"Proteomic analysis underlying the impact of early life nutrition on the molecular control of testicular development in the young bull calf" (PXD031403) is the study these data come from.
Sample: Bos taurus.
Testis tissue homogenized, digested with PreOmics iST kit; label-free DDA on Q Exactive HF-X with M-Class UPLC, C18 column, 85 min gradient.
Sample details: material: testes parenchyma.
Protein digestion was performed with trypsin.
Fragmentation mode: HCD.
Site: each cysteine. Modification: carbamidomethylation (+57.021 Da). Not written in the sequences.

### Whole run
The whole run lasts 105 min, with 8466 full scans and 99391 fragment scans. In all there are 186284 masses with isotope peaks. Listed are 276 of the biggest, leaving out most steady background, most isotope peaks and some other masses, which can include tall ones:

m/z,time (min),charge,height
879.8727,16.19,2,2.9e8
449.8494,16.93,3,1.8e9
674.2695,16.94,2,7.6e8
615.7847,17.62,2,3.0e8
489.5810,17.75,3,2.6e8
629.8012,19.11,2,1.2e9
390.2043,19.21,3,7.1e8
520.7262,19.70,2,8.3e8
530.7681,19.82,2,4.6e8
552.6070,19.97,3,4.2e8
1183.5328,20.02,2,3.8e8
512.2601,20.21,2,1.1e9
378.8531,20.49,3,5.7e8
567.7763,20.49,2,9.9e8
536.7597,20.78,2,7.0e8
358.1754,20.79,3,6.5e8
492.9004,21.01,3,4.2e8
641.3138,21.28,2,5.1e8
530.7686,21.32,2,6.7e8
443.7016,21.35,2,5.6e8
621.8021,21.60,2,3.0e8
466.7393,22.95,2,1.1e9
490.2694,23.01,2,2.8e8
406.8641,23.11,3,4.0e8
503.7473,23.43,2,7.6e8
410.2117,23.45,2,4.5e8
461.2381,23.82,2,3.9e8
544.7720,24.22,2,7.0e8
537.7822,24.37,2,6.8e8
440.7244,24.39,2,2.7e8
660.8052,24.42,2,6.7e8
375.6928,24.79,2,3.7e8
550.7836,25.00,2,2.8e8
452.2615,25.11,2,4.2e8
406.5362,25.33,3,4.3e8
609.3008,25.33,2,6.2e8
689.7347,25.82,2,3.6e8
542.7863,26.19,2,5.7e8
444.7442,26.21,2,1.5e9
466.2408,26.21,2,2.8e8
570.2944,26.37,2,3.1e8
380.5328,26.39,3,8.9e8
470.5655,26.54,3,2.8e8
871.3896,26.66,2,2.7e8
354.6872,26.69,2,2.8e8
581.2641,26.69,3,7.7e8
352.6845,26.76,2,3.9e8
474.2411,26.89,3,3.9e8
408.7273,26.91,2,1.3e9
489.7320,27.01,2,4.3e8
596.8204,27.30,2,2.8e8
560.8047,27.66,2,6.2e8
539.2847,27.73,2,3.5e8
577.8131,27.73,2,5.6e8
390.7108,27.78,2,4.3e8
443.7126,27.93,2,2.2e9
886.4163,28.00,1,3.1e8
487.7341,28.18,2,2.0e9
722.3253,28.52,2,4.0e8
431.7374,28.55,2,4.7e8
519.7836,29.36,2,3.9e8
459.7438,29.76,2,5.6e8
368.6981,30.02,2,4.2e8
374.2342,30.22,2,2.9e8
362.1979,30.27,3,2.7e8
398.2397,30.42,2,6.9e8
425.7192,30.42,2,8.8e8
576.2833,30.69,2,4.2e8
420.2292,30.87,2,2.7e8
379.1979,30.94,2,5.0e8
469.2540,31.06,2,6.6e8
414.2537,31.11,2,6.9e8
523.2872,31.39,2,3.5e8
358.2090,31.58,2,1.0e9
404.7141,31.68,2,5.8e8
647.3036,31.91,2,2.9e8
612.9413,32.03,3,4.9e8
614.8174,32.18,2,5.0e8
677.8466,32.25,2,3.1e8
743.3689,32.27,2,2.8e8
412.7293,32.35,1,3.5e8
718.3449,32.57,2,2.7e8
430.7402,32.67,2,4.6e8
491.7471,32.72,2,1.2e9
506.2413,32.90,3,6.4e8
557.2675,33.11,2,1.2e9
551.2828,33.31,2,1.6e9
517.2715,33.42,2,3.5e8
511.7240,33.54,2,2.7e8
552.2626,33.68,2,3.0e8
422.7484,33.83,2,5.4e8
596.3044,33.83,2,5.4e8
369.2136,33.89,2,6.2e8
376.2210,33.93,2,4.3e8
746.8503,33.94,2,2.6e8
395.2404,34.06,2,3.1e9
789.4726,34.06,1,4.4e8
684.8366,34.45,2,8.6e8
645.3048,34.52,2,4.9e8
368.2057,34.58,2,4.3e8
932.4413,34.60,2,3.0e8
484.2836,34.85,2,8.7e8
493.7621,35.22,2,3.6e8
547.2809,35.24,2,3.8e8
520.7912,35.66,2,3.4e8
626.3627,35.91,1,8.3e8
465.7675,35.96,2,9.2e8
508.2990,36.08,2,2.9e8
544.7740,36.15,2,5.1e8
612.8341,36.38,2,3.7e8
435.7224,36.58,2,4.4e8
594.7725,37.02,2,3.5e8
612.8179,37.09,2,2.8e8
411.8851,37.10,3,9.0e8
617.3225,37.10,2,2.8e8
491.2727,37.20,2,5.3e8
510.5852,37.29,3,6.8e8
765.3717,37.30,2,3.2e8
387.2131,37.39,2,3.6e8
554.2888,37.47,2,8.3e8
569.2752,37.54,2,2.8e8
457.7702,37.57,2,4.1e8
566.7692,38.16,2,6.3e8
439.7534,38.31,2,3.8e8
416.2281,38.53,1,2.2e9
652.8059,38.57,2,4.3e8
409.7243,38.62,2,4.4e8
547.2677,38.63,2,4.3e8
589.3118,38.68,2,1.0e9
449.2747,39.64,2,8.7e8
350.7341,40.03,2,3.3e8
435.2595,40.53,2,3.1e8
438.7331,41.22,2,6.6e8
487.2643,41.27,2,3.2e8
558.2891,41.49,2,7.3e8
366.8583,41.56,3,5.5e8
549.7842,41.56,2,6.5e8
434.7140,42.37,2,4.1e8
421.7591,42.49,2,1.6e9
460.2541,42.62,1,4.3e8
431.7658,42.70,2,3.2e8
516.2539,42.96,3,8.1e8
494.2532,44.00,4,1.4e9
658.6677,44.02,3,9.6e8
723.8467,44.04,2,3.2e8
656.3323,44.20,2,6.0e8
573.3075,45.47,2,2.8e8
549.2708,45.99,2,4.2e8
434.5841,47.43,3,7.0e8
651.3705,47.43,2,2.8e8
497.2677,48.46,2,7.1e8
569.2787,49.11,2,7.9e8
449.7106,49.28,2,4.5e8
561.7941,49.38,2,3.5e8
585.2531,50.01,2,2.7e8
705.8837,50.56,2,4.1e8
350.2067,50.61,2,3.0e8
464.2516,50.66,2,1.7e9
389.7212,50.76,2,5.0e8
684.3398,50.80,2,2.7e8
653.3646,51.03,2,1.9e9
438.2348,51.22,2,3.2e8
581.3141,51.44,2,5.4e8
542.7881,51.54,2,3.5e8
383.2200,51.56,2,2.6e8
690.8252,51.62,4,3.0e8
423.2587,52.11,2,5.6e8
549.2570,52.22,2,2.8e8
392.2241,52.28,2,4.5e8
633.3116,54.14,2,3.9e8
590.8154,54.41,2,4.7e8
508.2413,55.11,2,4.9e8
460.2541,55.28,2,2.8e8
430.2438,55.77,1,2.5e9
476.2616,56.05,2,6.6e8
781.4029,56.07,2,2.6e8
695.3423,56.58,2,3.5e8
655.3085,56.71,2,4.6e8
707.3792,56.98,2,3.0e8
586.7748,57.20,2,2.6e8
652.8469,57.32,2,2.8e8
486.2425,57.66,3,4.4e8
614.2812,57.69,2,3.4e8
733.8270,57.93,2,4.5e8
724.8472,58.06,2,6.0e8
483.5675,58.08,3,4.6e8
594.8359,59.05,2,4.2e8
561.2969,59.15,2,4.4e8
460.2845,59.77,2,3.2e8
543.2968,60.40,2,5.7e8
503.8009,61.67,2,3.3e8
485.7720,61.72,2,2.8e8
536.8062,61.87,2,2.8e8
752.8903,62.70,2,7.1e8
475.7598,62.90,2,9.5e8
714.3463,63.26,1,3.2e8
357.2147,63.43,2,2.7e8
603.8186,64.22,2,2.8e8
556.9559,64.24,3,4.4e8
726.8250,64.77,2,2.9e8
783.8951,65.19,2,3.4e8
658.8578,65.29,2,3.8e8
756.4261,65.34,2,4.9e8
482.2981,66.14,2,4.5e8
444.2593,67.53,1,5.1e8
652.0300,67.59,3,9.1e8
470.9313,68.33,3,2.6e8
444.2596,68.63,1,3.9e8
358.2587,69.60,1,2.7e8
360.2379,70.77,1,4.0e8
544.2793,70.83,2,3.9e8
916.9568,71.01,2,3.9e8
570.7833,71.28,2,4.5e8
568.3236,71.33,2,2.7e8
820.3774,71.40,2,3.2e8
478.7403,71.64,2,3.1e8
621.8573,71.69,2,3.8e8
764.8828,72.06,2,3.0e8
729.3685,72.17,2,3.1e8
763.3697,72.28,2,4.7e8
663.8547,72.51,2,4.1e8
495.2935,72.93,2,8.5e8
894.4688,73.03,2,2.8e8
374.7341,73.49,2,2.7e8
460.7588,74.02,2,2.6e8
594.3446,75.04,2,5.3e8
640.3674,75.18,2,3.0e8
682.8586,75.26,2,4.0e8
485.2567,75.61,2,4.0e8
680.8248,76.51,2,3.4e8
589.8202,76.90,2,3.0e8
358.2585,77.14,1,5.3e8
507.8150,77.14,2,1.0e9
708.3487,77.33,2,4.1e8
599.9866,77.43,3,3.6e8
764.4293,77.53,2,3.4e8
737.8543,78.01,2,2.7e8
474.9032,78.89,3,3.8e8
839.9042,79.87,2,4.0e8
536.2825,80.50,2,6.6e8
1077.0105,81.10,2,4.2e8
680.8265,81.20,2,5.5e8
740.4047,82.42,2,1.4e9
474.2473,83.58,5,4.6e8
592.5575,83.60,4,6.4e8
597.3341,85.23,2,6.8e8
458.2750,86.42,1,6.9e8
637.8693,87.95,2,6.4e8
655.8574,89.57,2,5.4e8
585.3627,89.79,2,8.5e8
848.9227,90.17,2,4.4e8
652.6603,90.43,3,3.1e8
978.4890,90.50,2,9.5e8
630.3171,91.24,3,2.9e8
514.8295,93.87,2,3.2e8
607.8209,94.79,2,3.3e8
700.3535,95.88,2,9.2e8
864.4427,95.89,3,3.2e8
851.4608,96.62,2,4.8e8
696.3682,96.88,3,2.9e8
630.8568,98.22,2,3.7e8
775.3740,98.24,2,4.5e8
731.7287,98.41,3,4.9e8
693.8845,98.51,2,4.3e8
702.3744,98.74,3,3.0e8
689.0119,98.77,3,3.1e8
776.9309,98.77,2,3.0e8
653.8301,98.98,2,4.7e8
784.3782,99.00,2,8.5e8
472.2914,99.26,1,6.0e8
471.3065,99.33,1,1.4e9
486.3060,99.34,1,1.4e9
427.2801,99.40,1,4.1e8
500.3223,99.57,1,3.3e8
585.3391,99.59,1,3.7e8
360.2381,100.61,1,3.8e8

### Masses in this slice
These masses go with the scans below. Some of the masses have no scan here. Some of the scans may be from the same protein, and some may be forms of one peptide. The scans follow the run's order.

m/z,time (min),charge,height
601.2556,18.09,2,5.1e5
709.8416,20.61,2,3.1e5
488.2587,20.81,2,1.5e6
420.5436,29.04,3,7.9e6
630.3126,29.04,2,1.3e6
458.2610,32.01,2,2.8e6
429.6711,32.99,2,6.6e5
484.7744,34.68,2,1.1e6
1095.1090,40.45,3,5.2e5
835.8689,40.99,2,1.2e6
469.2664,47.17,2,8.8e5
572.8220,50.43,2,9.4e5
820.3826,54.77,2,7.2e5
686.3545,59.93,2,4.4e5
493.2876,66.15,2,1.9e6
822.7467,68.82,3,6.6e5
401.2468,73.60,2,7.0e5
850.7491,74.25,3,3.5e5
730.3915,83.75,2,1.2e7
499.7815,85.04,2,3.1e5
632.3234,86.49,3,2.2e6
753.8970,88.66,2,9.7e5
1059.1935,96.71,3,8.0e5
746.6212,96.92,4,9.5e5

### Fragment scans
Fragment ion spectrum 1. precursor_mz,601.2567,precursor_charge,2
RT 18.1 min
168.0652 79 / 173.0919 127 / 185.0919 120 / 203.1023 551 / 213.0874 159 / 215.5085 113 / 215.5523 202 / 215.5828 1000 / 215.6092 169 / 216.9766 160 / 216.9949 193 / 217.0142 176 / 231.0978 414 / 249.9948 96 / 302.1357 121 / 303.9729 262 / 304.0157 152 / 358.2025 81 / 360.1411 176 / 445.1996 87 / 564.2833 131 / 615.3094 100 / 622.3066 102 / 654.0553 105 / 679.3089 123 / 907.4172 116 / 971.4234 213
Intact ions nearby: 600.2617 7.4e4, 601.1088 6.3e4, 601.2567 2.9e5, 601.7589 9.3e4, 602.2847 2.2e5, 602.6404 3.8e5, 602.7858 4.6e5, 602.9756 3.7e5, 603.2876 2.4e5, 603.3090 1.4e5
Fragment ions:
- a2, 203.10
- b2-H2O, 213.09
- b2, 231.10
- b3, 360.14
- y5, 564.28
- y6-CH4SO, 615.31
- y6, 679.31
- y8-CH4SO, 907.42
- y8, 971.42
Assignment: TEEYDAQAM[+15.9949]K (confidence 90%)
Protein: Lipid scramblase CLPTM1L (CLPTM1L, A2VE61)

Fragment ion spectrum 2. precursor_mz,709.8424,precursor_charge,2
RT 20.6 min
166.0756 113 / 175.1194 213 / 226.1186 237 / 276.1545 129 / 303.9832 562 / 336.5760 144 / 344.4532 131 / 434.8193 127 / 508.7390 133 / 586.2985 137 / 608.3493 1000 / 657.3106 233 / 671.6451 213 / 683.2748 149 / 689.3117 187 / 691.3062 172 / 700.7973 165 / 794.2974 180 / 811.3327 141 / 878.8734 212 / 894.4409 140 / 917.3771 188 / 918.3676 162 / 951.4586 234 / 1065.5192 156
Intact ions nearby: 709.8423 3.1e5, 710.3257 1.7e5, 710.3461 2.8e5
Fragment ions:
- y1, 175.12
- b3, 226.12
- y6, 608.35
- b10-NH3, 794.30
- b10, 811.33
- y10, 894.44
- y11, 951.46
- y12, 1065.52
Assignment: AGPQNGGGGDPPAAPR (confidence 90%)
Protein: Zinc finger protein ZFPM1 (ZFPM1, G3MWI7)

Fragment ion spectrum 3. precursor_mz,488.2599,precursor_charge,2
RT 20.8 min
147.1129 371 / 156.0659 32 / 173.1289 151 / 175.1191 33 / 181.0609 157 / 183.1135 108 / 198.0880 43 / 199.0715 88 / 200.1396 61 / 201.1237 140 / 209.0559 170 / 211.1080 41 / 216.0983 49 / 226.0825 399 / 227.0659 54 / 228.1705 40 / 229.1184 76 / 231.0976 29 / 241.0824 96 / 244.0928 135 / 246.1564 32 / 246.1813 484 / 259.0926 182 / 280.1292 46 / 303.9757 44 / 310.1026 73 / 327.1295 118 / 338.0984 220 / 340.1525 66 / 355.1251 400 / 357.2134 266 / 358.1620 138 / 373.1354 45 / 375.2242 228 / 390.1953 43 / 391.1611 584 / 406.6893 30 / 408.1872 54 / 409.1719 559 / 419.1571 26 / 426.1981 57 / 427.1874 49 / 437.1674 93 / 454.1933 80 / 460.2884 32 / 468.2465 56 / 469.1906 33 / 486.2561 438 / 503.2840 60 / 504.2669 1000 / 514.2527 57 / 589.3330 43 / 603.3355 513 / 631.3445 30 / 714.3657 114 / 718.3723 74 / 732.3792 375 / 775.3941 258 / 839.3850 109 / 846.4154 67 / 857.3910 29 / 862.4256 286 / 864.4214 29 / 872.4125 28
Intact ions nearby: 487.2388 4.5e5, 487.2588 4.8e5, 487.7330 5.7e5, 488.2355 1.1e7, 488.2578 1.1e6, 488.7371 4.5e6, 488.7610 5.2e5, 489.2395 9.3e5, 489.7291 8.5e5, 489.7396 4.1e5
Fragment ions:
- y1, 147.11
- a2, 173.13
- b2-H2O, 183.11
- b2, 201.12
- y3, 390.20
- y4-NH3, 486.26
- y4, 503.28
- y5, 631.34
- y6, 718.37
- y7, 775.39
- y8, 862.43
Assignment: LSGSQLQDK (confidence 99%)
Protein: Ribosomal RNA processing 1 (RRP1, Q148H9)
Probably co-isolated: ENEVEEVK [z=2] - b2 244.09, y2 246.18, b3 373.14, y3 375.22, y4 504.27, y5 603.34, y6 732.38, y7 846.42

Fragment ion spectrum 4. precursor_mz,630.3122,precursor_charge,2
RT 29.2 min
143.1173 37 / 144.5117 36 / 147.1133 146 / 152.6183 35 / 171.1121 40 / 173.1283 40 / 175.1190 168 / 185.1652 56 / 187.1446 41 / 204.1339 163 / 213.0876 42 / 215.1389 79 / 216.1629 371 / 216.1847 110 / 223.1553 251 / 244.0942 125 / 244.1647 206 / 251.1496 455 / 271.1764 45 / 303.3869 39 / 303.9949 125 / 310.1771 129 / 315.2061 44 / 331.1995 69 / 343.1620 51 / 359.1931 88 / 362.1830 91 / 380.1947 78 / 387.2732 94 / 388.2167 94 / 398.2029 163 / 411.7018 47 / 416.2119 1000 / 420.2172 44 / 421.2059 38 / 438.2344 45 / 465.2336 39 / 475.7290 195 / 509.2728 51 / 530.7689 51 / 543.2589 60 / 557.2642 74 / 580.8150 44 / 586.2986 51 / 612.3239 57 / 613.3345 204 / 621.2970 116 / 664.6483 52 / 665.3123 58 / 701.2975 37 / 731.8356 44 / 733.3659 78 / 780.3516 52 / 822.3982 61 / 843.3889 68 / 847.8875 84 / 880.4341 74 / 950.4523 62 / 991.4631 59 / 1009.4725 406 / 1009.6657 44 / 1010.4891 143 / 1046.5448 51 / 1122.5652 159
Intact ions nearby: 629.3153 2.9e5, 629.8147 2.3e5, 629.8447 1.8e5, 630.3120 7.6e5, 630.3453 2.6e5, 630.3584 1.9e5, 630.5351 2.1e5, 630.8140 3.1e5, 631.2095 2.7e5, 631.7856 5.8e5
Fragment ions:
- y1, 147.11
- a2, 223.16
- b2, 251.15
- y2, 310.18
- b3-H2O, 362.18
- b3, 380.19
- b7++, 411.70
- y3-NH3, 421.21
- y3, 438.23
- b8++, 475.73
- y4, 509.27
- b9++, 557.26
- y6, 733.37
- b7, 822.40
- y7, 880.43
- b8, 950.45
- y8-H2O, 991.46
- y8, 1009.47
- y9, 1122.57
Assignment: HLEFSHAQYK (confidence 99%)
Protein: N-acetylneuraminate-9-phosphate synthase (NANS, Q1RMX7)

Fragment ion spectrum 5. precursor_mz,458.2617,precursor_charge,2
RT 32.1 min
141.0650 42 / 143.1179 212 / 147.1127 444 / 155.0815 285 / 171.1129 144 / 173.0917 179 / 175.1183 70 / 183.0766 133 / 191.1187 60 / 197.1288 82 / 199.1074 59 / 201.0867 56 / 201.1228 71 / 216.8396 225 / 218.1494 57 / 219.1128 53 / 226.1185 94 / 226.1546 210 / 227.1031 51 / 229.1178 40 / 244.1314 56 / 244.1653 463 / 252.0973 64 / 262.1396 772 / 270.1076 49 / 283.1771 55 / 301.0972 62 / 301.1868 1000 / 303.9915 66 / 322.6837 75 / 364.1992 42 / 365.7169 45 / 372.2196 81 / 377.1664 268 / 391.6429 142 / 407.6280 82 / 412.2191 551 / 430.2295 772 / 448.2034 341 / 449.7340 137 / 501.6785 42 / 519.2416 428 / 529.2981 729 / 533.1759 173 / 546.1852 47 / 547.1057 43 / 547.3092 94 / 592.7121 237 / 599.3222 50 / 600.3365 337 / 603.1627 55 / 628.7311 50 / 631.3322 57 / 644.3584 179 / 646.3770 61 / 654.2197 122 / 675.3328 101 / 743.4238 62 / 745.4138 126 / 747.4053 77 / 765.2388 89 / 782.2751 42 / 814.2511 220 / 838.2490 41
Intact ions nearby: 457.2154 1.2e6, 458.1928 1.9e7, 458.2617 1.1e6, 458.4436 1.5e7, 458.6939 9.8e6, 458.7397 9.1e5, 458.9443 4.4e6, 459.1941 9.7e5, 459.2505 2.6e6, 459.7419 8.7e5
Fragment ions:
- a2, 143.12
- y1, 147.11
- b2, 171.11
- y2-NH3, 201.12
- y2, 218.15
- a3, 244.17
- y6++, 322.68
- y7-H2O++, 364.20
- y5-H2O, 529.30
- y5, 547.31
- y6, 644.36
- y7, 745.41
Assignment: AVTPSLEAK (confidence 99%)
Protein: Ataxin 2 (ATXN2, E1BE88)

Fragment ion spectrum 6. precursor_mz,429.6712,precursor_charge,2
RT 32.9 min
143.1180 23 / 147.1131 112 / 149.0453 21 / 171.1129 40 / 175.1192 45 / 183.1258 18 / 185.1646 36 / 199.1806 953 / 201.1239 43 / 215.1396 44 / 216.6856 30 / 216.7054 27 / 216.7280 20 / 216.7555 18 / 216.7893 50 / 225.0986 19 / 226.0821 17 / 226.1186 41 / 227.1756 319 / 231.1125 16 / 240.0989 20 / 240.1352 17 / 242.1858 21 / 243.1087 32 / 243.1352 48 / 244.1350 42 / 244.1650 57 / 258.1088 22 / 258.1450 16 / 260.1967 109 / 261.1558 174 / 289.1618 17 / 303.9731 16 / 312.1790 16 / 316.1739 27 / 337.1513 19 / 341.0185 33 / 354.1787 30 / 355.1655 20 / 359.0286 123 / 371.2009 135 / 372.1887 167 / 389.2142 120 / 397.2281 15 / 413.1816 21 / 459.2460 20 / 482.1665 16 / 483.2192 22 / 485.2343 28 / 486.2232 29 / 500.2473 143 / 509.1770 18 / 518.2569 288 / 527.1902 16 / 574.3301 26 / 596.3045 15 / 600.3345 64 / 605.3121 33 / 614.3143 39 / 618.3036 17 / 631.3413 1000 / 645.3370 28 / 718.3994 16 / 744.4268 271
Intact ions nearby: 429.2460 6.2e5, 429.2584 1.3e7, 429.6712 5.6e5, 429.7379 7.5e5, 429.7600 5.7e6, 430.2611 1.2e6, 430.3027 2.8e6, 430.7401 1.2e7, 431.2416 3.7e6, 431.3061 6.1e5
Fragment ions: no ion series assigned
Assignment: no confident match

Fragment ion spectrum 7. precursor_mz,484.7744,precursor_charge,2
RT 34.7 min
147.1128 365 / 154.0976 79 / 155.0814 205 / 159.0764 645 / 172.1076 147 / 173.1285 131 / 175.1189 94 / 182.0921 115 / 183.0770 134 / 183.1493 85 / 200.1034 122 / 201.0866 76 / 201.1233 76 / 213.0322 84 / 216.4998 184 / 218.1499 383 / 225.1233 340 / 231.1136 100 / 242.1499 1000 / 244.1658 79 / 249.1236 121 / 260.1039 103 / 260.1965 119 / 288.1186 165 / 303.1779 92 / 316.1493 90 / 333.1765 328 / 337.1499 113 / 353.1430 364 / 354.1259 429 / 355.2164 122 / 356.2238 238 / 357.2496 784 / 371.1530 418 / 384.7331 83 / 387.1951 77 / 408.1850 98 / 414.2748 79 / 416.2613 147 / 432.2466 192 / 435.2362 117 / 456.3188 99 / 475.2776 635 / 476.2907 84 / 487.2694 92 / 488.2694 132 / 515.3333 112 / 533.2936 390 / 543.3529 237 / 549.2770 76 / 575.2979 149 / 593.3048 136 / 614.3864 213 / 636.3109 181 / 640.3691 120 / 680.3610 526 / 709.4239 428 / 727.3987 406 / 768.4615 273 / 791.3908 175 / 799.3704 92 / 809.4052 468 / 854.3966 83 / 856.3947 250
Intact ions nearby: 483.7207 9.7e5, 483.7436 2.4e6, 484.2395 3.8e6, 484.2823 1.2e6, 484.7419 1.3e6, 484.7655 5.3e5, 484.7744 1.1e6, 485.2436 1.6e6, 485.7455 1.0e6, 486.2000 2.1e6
Fragment ions:
- y1, 147.11
- b2-NH3, 225.12
- b2, 242.15
- y2, 260.20
- y3, 357.25
- internal SPEG, 371.15
- y4, 414.27
- y6, 640.37
- y7, 727.40
Assignment: LQSPEGPLK (confidence 99%)
Protein: E3 ubiquitin-protein ligase RNF25 (RNF25, Q5E9N3)
Probably co-isolated: SAEFTVDAK [z=2] - b2 159.08, y2 218.15, b3 288.12, y3 333.18, y4 432.25, y5 533.29, y6 680.36, y7 809.41

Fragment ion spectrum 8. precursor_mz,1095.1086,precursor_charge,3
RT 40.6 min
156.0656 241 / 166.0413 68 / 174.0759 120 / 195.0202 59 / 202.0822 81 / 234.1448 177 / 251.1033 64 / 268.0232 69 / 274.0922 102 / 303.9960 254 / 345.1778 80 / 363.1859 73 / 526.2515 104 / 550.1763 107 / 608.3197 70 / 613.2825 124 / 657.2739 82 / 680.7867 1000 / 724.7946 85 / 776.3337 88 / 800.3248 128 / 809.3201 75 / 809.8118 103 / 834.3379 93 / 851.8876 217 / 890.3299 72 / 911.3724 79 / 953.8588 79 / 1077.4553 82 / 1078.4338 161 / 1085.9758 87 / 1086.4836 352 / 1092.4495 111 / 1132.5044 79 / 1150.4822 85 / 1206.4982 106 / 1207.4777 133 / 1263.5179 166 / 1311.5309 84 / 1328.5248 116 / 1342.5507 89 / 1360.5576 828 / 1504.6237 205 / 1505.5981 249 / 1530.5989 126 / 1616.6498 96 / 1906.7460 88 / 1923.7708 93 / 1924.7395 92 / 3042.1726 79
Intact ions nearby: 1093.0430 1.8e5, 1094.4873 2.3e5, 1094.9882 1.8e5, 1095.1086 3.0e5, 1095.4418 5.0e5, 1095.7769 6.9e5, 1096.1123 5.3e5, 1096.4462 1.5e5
Fragment ions:
- internal SN, 202.08
- y2, 234.14
- internal YS, 251.10
- y3-H2O, 345.18
- y3, 363.19
- y4, 526.25
- y5, 613.28
- b6, 657.27
- y14++, 680.79
- y6, 776.33
- y17++, 834.34
- b18-NH3++, 953.86
- b10, 1078.43
- y10, 1092.45
- y12, 1206.50
- y13, 1263.52
- b12, 1328.52
- y14-H2O, 1342.55
- y14, 1360.56
- y16, 1504.62
- b15, 1616.65
- b18-NH3, 1906.75
- b18, 1923.77
Assignment: GYNHGQGNYSSYSNSYGSPGGGGGSDYSYESK (confidence 90%)
Protein: Interleukin enhancer binding factor 3 (ILF3, F1MMA0)

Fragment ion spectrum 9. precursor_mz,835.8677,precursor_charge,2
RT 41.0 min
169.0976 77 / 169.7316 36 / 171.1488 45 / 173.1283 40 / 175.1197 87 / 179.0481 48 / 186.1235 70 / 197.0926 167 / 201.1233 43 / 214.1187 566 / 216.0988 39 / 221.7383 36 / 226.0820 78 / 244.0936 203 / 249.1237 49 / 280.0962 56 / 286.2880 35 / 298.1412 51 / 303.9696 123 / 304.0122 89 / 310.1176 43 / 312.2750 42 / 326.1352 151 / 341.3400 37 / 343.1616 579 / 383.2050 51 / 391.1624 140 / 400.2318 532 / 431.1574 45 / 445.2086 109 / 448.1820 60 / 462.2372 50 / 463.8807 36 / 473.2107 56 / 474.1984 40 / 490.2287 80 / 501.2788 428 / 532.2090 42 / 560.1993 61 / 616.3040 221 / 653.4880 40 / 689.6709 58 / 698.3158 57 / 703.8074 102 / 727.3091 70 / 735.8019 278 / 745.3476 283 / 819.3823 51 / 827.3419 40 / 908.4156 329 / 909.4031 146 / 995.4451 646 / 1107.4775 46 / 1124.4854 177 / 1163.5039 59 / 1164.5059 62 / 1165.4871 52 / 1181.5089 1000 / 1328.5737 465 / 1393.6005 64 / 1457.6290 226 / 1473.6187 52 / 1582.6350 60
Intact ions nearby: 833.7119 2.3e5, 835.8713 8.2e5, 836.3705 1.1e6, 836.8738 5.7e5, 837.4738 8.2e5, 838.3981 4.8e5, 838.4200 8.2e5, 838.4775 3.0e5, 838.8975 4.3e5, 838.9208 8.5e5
Fragment ions:
- y1, 175.12
- a2, 186.12
- b2-NH3, 197.09
- b2, 214.12
- internal NE-CO, 216.10
- internal NE-H2O, 226.08
- internal NE, 244.09
- b3-NH3, 326.14
- b3, 343.16
- y3-NH3, 383.21
- internal NEF, 391.16
- y3, 400.23
- internal NEFG, 448.18
- a4, 462.24
- b4-NH3, 473.21
- b4, 490.23
- y4, 501.28
- y5, 616.30
- y6, 745.35
- y7, 908.42
- y8, 995.45
- y9, 1124.49
- y10-H2O, 1163.50
- y10-H2O isotope, 1164.51
- y10, 1181.51
- y11, 1328.57
- y12, 1457.63
Assignment: VNEFGESYEDTPQR (confidence 99%)
Protein: Lipid scramblase CLPTM1L (CLPTM1L, A2VE61)

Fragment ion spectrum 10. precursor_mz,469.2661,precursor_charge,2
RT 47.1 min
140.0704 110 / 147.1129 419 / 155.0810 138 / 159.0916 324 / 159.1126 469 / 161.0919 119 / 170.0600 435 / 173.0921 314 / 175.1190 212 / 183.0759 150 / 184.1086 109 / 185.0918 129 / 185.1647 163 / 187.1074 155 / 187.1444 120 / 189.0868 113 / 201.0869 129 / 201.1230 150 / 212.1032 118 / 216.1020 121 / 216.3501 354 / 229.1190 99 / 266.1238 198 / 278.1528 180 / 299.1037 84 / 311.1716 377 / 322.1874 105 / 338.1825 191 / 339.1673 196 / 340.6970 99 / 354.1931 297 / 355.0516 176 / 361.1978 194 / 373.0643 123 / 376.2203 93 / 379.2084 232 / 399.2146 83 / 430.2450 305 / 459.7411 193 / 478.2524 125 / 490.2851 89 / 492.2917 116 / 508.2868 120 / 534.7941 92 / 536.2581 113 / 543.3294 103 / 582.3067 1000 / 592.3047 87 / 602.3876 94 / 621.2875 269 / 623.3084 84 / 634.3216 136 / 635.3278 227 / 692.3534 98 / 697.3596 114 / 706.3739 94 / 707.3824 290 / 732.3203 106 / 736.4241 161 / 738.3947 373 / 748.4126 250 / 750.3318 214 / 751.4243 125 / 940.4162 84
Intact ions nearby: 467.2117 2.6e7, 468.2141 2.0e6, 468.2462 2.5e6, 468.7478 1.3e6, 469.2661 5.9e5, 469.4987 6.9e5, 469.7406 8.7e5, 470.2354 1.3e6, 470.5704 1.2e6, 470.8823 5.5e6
Fragment ions:
- y1, 147.11
- W immonium, 159.09
- a2, 159.11
- b2, 187.11
- y5++, 340.70
- y6++, 376.22
- y3, 430.25
- b5, 508.29
- y4, 543.33
- y6, 751.42
Assignment: SVAHLPWK (confidence 99%)
Protein: Lipid scramblase CLPTM1L (CLPTM1L, A2VE61)

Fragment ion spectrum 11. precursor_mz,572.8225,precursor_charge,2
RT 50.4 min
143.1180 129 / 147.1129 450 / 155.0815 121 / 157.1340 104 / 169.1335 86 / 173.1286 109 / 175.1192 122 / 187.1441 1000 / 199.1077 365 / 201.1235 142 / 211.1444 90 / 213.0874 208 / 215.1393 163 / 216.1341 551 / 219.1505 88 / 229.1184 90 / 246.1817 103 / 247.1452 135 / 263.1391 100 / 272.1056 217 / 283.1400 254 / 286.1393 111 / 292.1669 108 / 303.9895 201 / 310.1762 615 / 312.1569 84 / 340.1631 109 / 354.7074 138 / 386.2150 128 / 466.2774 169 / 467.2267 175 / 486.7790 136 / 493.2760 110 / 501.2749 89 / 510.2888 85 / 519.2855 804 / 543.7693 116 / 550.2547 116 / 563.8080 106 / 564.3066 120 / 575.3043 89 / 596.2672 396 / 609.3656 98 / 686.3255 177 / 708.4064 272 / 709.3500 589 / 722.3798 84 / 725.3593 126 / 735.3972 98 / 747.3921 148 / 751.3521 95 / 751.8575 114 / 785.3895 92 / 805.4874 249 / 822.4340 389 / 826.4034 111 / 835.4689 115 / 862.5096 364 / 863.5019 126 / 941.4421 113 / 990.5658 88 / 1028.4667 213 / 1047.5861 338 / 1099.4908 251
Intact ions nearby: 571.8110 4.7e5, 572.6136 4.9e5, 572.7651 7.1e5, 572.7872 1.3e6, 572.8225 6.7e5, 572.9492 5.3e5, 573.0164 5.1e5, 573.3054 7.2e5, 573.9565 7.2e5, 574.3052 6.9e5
Fragment ions:
- y1, 147.11
- b2, 155.08
- b3, 283.14
- y2-H2O, 292.17
- y2, 310.18
- b4, 340.16
- y9-H2O++, 486.78
- prec-NH3++, 564.31
- y5, 609.37
- b8, 722.38
- y7, 805.49
- b9, 835.47
- y8, 862.51
- y9, 990.57
- y10, 1047.59
Assignment: PGQGPVSVIYK (confidence 99%)
Protein: Ig-like domain-containing protein (A6QM09)

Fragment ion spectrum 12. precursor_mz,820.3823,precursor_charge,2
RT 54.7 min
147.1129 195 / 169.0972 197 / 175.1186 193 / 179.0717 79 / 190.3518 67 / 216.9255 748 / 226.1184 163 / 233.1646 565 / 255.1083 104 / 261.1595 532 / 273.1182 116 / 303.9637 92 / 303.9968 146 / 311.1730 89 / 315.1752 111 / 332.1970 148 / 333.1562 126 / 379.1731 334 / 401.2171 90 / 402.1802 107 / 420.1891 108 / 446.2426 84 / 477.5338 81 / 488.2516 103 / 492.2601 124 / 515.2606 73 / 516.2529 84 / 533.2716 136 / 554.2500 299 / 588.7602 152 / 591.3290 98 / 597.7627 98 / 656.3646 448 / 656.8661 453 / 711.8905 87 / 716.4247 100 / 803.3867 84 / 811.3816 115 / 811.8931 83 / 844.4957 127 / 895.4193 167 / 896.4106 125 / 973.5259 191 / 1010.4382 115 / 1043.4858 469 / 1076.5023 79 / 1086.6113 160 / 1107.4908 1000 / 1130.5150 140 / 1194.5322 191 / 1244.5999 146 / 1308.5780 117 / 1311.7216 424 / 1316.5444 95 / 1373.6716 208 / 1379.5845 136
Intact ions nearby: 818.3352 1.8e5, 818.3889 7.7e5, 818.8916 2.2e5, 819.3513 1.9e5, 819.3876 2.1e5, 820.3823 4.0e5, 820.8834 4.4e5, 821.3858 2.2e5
Fragment ions:
- y1, 175.12
- a2, 233.16
- internal ANS-H2O, 255.11
- b2, 261.16
- internal ANS, 273.12
- y3-CH4SO, 315.18
- b3, 332.20
- internal FAN, 333.16
- y3, 379.17
- internal FANS, 420.19
- b4, 446.24
- y4, 492.26
- b5-H2O, 515.26
- b5, 533.27
- y10++, 554.25
- y11-H2O++, 588.76
- y5, 591.33
- y11++, 597.76
- prec-H2O++, 811.38
- y8, 895.42
- y9, 1010.44
- y10, 1107.49
- y11, 1194.53
- y12, 1308.58
Assignment: IFANSPDSGCVLGM[+15.9949]R (confidence 99%)
Protein: ATP-dependent 6-phosphofructokinase, muscle type (PFKM, Q0IIG5)

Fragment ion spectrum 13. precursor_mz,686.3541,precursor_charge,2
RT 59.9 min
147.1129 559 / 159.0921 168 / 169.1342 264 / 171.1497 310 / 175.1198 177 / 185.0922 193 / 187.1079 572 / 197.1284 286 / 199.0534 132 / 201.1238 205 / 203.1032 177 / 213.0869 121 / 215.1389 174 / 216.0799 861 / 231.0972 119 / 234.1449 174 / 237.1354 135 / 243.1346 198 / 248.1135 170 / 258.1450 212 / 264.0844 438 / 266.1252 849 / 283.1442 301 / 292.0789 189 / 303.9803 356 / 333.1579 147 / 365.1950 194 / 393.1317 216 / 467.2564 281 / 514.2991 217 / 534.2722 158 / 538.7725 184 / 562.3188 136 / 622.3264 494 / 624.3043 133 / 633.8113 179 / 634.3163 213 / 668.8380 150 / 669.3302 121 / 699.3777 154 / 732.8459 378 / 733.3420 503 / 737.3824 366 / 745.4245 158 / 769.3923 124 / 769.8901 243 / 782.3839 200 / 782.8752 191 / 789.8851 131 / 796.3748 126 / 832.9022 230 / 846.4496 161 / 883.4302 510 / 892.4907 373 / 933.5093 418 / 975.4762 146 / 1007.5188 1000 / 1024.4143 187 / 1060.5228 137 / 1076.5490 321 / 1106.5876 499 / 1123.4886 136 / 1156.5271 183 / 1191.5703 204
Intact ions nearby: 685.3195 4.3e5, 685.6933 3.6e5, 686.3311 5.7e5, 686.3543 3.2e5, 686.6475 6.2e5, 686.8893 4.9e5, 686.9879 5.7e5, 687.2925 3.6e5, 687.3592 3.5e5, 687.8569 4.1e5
Fragment ions:
- y1, 175.12
- b3-H2O, 248.11
- b3, 266.13
- b4, 365.20
- y10++, 622.33
- y6, 745.42
- y7, 892.49
- y8, 1007.52
- y9, 1106.59
Assignment: GAHVDFSQELIR (confidence 99%)
Protein: Iron-sulfur cluster assembly 2 homolog, mitochondrial (ISCA2, Q2TBG7)

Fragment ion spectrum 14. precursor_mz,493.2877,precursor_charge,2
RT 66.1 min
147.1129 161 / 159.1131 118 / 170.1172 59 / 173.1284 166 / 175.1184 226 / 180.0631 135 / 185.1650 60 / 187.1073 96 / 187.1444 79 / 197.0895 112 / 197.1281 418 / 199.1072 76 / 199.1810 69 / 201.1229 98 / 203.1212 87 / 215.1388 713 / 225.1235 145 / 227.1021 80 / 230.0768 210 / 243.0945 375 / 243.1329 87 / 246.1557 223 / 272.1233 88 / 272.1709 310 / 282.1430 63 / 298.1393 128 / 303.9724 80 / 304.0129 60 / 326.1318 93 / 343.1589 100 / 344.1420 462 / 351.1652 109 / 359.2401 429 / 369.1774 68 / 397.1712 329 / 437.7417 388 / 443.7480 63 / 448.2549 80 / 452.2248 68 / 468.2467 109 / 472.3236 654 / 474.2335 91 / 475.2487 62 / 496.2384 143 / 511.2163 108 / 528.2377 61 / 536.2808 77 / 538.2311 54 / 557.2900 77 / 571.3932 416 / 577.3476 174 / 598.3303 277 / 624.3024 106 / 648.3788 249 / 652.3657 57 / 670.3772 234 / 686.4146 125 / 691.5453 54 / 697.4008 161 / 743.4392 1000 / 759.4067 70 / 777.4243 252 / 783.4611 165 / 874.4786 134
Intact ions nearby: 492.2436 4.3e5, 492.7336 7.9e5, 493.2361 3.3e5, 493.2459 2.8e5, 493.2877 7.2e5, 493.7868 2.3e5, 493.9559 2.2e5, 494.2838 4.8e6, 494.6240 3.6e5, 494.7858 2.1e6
Fragment ions:
- y1, 175.12
- a2, 215.14
- b2-H2O, 225.12
- b2, 243.13
- y2, 246.16
- internal GDV, 272.12
- b3-H2O, 282.14
- y3, 359.24
- b4-H2O, 397.17
- y4, 472.32
- b5-H2O, 496.24
- y5, 571.39
- y6, 686.41
- y7, 743.44
Assignment: EIGDVLLAR (confidence 99%)
Protein: Rho guanine nucleotide exchange factor 1 (ARHGEF1, A0AAA9TE39)
Probably co-isolated: KGLEELLVGGSHLK [z=3] - y1 147.11, b5 557.29, y6 598.33, b6 670.38, y7 697.40, b7 783.46

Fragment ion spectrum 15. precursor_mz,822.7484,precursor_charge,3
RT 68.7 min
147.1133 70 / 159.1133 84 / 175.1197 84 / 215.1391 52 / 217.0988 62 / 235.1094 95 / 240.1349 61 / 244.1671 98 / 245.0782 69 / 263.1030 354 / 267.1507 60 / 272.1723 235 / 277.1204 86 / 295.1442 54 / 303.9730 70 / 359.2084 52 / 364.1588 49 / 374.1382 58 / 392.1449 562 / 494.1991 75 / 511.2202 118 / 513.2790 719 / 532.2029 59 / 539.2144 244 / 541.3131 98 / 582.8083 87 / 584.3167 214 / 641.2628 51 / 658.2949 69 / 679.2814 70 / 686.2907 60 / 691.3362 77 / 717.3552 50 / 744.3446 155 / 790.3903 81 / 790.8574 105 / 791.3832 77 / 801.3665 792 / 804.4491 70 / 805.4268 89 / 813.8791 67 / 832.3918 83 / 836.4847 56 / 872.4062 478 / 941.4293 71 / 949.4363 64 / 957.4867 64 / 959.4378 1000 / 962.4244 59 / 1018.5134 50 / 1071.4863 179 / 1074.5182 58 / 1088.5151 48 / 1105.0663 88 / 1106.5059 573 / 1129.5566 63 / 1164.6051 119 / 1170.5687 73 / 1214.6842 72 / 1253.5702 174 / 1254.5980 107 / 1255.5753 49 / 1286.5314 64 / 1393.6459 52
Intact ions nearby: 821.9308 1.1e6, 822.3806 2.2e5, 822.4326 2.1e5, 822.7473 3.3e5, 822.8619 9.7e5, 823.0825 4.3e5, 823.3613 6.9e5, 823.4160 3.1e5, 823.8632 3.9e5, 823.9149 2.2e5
Fragment ions:
- y1, 175.12
- b3-H2O, 240.13
- y5, 541.31
- y12++, 582.81
- b7-H2O, 584.32
- b14-H2O++, 691.34
- y22++, 1105.07
- y12, 1164.61
Assignment: GSISSGLEFVSHTPPSEAAAPPTAR (confidence 60%)
Protein: Ataxin 2 (ATXN2, E1BE88), if the peptide is right

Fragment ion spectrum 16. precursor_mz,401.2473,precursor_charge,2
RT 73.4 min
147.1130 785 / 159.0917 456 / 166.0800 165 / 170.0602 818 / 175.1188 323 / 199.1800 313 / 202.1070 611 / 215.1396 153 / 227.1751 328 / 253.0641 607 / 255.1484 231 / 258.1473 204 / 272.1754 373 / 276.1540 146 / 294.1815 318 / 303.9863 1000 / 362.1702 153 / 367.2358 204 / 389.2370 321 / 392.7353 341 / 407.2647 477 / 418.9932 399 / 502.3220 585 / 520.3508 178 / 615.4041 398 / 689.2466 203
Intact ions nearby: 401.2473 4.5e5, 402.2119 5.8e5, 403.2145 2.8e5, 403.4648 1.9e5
Fragment ions: no ion series assigned
Assignment: unassigned

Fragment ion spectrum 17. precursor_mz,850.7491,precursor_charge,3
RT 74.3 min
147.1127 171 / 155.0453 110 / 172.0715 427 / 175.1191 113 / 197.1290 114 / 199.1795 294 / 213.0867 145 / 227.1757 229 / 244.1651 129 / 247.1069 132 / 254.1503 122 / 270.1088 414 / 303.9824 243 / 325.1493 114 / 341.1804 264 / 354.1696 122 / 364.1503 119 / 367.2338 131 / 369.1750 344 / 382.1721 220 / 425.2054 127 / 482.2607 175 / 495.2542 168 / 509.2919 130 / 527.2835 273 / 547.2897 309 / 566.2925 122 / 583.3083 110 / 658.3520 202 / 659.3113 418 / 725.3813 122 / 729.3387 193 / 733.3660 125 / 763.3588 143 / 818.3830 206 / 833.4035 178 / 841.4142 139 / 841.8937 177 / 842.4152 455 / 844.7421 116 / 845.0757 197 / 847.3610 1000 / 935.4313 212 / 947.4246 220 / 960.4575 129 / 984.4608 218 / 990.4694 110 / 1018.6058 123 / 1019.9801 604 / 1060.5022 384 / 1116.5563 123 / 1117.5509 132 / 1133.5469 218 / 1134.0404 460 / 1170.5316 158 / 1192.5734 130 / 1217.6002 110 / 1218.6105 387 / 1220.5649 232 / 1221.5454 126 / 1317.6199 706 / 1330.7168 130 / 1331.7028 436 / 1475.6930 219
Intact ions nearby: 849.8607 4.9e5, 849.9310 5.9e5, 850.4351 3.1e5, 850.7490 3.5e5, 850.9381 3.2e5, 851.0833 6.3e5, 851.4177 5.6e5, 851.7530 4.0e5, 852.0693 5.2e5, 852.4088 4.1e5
Fragment ions:
- y1, 147.11
- b2-NH3, 155.05
- b2, 172.07
- y4++, 247.11
- b4-NH3, 325.15
- b5-NH3, 382.17
- b6-NH3, 495.25
- b7-NH3, 566.29
- y13++, 763.36
- prec-H2O+++, 844.74
- prec-NH3+++, 845.08
- y7, 847.36
- y17++, 984.46
- y18++, 1019.98
- y21++, 1133.55
- y21++ isotope, 1134.04
Assignment: GNLGGIAVDDISINNHIPQEDCAK (confidence 90%)
Protein: Neuropilin (NRP1, E1BMX5)

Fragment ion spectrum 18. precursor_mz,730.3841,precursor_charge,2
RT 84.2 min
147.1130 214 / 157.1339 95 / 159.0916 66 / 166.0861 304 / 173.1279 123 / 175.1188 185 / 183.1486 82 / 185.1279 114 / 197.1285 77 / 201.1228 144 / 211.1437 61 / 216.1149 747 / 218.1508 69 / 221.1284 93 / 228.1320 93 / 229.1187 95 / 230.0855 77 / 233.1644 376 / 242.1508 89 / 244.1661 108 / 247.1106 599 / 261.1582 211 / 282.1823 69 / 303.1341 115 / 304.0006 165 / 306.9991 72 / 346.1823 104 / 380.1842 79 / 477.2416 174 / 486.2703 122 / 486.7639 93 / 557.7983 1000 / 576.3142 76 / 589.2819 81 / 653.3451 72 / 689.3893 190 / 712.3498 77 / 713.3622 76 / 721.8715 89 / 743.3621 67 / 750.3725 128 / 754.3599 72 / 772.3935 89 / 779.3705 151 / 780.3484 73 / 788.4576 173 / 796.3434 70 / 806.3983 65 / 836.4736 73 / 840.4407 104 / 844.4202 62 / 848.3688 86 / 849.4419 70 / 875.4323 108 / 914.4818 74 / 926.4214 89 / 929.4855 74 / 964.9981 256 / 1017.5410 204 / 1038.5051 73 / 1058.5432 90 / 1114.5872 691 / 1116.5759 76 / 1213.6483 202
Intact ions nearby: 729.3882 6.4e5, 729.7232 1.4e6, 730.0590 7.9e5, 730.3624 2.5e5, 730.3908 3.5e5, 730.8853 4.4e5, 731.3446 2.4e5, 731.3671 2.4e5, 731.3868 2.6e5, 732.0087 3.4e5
Fragment ions:
- y1, 175.12
- internal AVA, 242.15
- b2, 247.11
- b3-CH4SO, 282.18
- b3, 346.18
- internal PAVAF, 486.27
- y10++, 557.80
- prec-NH3++, 721.87
- y6, 750.37
- y7, 849.44
- y9, 1017.54
- y10, 1114.59
- y11, 1213.65
Assignment: VM[+15.9949]VPPAVAFELDR (confidence 99%)
Protein: Rho guanine nucleotide exchange factor 1 (ARHGEF1, A0AAA9TE39)

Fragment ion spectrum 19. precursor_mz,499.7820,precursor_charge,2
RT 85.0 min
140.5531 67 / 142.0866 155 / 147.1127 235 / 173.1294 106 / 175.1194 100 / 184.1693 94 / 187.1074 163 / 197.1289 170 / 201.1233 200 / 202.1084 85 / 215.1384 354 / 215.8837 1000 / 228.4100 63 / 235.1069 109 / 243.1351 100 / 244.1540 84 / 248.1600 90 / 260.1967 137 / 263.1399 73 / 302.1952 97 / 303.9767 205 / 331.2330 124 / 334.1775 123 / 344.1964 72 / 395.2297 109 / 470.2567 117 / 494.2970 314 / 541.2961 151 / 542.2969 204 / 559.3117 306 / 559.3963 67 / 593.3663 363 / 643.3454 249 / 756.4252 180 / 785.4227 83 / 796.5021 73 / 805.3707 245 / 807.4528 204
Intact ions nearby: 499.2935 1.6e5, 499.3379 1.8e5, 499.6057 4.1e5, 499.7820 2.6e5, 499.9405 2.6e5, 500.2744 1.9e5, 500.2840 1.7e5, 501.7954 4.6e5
Fragment ions:
- y1, 147.11
- a2, 215.14
- b2, 243.14
- y2, 248.16
- y4-NH3++, 263.14
- y3, 395.23
- y4, 542.30
- y5, 643.35
- y6, 756.43
Assignment: EILTFFTK (confidence 99%)
Protein: MGC160092 protein (MGC160092, A5PJL7)

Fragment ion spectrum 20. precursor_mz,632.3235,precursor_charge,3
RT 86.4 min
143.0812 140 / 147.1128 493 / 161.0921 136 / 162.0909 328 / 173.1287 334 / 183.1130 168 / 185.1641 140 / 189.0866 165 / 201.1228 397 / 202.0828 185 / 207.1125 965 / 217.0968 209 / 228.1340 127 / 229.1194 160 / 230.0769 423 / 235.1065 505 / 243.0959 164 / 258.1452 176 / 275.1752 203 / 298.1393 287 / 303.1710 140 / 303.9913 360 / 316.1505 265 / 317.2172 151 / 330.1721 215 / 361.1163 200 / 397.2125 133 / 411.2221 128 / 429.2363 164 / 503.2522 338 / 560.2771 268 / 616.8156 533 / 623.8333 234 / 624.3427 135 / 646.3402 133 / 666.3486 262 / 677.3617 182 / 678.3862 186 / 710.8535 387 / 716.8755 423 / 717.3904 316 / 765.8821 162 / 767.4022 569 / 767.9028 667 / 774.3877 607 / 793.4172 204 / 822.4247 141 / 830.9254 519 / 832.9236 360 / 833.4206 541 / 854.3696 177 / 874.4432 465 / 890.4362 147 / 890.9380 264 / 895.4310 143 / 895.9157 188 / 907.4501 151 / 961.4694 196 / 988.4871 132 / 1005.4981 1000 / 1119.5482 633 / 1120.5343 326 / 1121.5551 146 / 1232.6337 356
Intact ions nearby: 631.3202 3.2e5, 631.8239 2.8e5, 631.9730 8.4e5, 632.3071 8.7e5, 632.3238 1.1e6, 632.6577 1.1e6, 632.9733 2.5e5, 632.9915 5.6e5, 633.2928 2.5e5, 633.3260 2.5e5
Fragment ions:
- y1, 147.11
- internal SL-CO, 173.13
- internal SL-H2O, 183.11
- internal SL, 201.12
- a2, 207.11
- b2-H2O, 217.10
- internal IN, 228.13
- internal LD, 229.12
- b2, 235.11
- y2-H2O, 258.15
- internal SLD-H2O, 298.14
- internal SLD, 316.15
- y6++, 397.21
- internal LDTV, 429.24
- y8++, 503.25
- y9++, 560.28
- y10++, 616.82
- y11++, 666.35
- y5, 678.39
- y12++, 716.88
- y13-NH3++, 765.88
- y13++, 774.39
- y6, 793.42
- y14-NH3++, 822.42
- y14++, 830.93
- y15++, 874.44
- y7-H2O, 890.44
- y8, 1005.50
- y9, 1119.55
- y10, 1232.63
Assignment: FSLDTVINPDDRVFEK (confidence 99%)
Protein: Iron-sulfur cluster assembly 2 homolog, mitochondrial (ISCA2, Q2TBG7)
Probably co-isolated: NDMLERVEETTMQGLK [z=3] - b2 230.08, y3 317.22, b3 361.12, y6 677.36, y8 907.45

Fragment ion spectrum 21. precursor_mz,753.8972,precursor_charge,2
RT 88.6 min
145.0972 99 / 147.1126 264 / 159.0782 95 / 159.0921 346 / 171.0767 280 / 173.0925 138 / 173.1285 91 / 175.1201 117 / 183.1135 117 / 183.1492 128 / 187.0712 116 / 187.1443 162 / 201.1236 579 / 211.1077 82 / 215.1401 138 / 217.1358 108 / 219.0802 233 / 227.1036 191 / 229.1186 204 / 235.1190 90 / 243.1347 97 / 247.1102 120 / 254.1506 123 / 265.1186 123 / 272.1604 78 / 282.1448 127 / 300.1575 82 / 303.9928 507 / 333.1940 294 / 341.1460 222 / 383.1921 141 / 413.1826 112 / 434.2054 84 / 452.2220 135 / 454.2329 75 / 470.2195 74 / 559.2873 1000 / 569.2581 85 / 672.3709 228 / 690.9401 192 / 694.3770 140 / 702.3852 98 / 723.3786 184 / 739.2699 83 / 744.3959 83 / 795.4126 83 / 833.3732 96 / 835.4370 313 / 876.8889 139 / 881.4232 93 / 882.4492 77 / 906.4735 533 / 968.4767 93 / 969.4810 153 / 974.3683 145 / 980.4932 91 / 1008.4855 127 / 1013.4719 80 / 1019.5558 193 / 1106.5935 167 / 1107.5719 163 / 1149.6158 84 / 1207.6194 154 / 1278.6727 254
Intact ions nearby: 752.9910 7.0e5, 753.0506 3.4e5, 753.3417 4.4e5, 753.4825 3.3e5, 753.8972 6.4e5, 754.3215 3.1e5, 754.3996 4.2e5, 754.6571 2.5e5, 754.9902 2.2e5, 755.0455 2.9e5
Fragment ions:
- internal AT-CO, 145.10
- y1, 147.11
- W immonium, 159.09
- internal AT, 173.09
- a2, 201.12
- b2-H2O, 211.11
- internal PE, 227.10
- b2, 229.12
- a3, 272.16
- b3-H2O, 282.14
- b3, 300.16
- y2, 333.19
- b4-H2O, 383.19
- internal PEW, 413.18
- b5-H2O, 470.22
- y4, 559.29
- y5, 672.37
- y6, 835.44
- y7, 906.47
- y8, 1019.56
- y9, 1106.59
- y11, 1278.67
Assignment: EVATSLAYLPEWK (confidence 99%)
Protein: a variant or close relative of TRPM8 channel-associated factor 1 (TCAF1, A5PJN5)

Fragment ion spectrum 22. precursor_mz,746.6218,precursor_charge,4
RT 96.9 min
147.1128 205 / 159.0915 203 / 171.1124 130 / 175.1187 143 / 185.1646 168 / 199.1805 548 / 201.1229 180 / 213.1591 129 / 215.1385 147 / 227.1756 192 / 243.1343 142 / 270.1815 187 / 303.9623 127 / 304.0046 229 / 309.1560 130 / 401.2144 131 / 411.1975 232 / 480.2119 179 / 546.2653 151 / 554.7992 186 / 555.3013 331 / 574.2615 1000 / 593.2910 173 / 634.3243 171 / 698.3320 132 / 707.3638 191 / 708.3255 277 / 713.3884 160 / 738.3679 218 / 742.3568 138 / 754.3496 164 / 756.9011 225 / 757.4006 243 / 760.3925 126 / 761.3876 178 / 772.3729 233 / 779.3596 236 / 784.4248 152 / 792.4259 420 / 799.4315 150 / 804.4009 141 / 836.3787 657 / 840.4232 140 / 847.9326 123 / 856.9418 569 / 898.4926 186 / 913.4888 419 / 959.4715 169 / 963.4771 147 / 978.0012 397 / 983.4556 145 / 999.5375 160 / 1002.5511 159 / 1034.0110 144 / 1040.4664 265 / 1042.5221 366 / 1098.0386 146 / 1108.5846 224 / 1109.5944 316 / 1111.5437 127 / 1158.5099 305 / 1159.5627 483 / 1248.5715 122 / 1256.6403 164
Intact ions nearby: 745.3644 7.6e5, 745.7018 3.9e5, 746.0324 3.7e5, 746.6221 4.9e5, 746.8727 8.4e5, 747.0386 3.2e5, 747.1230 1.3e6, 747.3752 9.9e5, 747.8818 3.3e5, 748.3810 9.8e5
Fragment ions:
- y1, 147.11
- b4, 411.20
- a5, 546.27
- b5, 574.26
- y11-H2O++, 634.32
- internal PTQEEL, 698.33
- y12++, 707.36
- prec-NH3++++, 742.36
- b7-H2O, 754.35
- y13++, 756.90
- y13++ isotope, 757.40
- b7, 772.37
- y14++, 792.43
- y15-H2O++, 847.93
- y15++, 856.94
- y16++, 913.49
- y17++, 978.00
- y18-NH3++, 1034.01
- y18++, 1042.52
- y19-NH3++, 1098.04
- b10, 1158.51
Assignment: HSSVYPTQEELEAVQNMVSHTERALK (confidence 90%)
Protein: Interleukin enhancer binding factor 3 (ILF3, F1MMA0)

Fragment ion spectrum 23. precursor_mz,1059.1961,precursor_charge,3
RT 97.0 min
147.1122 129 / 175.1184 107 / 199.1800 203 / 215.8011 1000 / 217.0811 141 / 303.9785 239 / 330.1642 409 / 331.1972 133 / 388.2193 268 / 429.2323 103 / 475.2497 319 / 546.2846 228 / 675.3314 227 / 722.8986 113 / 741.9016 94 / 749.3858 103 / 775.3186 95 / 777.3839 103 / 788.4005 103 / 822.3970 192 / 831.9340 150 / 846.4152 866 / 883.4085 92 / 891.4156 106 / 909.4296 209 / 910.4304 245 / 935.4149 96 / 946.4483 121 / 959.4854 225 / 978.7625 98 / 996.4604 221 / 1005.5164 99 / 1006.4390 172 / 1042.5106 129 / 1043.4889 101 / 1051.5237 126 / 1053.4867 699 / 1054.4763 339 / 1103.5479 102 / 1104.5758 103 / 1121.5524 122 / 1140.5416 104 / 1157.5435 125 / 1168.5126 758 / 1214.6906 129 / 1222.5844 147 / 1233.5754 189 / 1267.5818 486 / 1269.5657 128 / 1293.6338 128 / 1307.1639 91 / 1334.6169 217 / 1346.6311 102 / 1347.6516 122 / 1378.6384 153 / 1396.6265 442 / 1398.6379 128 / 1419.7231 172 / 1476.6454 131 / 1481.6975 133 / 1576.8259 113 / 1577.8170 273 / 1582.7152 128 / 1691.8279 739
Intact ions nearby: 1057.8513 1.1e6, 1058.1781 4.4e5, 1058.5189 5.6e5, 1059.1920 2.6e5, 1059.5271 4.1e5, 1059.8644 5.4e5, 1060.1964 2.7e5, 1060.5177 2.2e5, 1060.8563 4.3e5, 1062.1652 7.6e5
Fragment ions:
- y1, 147.11
- a2, 199.18
- y3, 331.20
- y4, 388.22
- y5, 475.25
- y6, 546.28
- y7, 675.33
- b14-H2O++, 722.90
- y8, 822.40
- b16-H2O++, 831.93
- y9-H2O, 891.42
- y9, 909.43
- y10, 996.46
- y11, 1053.49
- y12, 1168.51
- b12, 1214.69
- y13, 1267.58
- y14, 1396.63
- b15-NH3, 1576.83
- y16, 1582.72
Assignment: LISQTGPVHAPIFTMSVEVDGSSFEASGPSK (confidence 99%)
Protein: Interleukin enhancer binding factor 3 (ILF3, F1MMA0)

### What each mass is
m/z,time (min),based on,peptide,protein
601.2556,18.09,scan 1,TEEYDAQAM[+15.9949]K,CLPTM1L
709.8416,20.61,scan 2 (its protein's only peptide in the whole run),AGPQNGGGGDPPAAPR,ZFPM1 (rests on one peptide)
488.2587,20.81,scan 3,LSGSQLQDK,RRP1
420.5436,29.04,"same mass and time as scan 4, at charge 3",HLEFSHAQYK,NANS
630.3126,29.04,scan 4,HLEFSHAQYK,NANS
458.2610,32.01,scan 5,AVTPSLEAK,ATXN2
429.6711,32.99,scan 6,unlabelled,-
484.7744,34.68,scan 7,LQSPEGPLK,RNF25
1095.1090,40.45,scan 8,GYNHGQGNYSSYSNSYGSPGGGGGSDYSYESK,ILF3
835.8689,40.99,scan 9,VNEFGESYEDTPQR,CLPTM1L
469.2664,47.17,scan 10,SVAHLPWK,CLPTM1L
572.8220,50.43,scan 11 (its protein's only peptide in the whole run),PGQGPVSVIYK,Ig-like domain-containing protein (A6QM09) (rests on one peptide)
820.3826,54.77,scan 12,IFANSPDSGCVLGM[+15.9949]R,PFKM
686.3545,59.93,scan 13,GAHVDFSQELIR,ISCA2
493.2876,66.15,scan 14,EIGDVLLAR,ARHGEF1
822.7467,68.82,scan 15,GSISSGLEFVSHTPPSEAAAPPTAR (uncertain),"ATXN2, if the peptide is right"
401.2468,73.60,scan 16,unlabelled,-
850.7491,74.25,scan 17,GNLGGIAVDDISINNHIPQEDCAK,NRP1
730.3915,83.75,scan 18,VM[+15.9949]VPPAVAFELDR,ARHGEF1
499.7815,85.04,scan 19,EILTFFTK,MGC160092 protein (A5PJL7)
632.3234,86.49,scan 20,FSLDTVINPDDRVFEK,ISCA2
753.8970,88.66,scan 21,EVATSLAYLPEWK,a variant or close relative of TCAF1
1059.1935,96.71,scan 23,LISQTGPVHAPIFTMSVEVDGSSFEASGPSK,ILF3
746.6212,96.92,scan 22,HSSVYPTQEELEAVQNMVSHTERALK,ILF3

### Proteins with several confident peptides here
- Scans 1, 9 and 10: 3 peptides of Lipid scramblase CLPTM1L (CLPTM1L, A2VE61). These scans cover residues 393-402, 460-467 and 520-533 of its 538 residues.
- Scans 8, 22 and 23: 3 peptides of Interleukin enhancer binding factor 3 (ILF3, F1MMA0). These scans cover residues 18-43, 420-450 and 776-807 of its 895 residues.
- Scans 13 and 20: 2 peptides of Iron-sulfur cluster assembly 2 homolog, mitochondrial (ISCA2, Q2TBG7). These scans cover residues 84-99 and 116-127 of its 152 residues.
- Scans 14 and 18: 2 peptides of Rho guanine nucleotide exchange factor 1 (ARHGEF1, A0AAA9TE39). These scans cover residues 240-252 and 619-627 of its 1040 residues.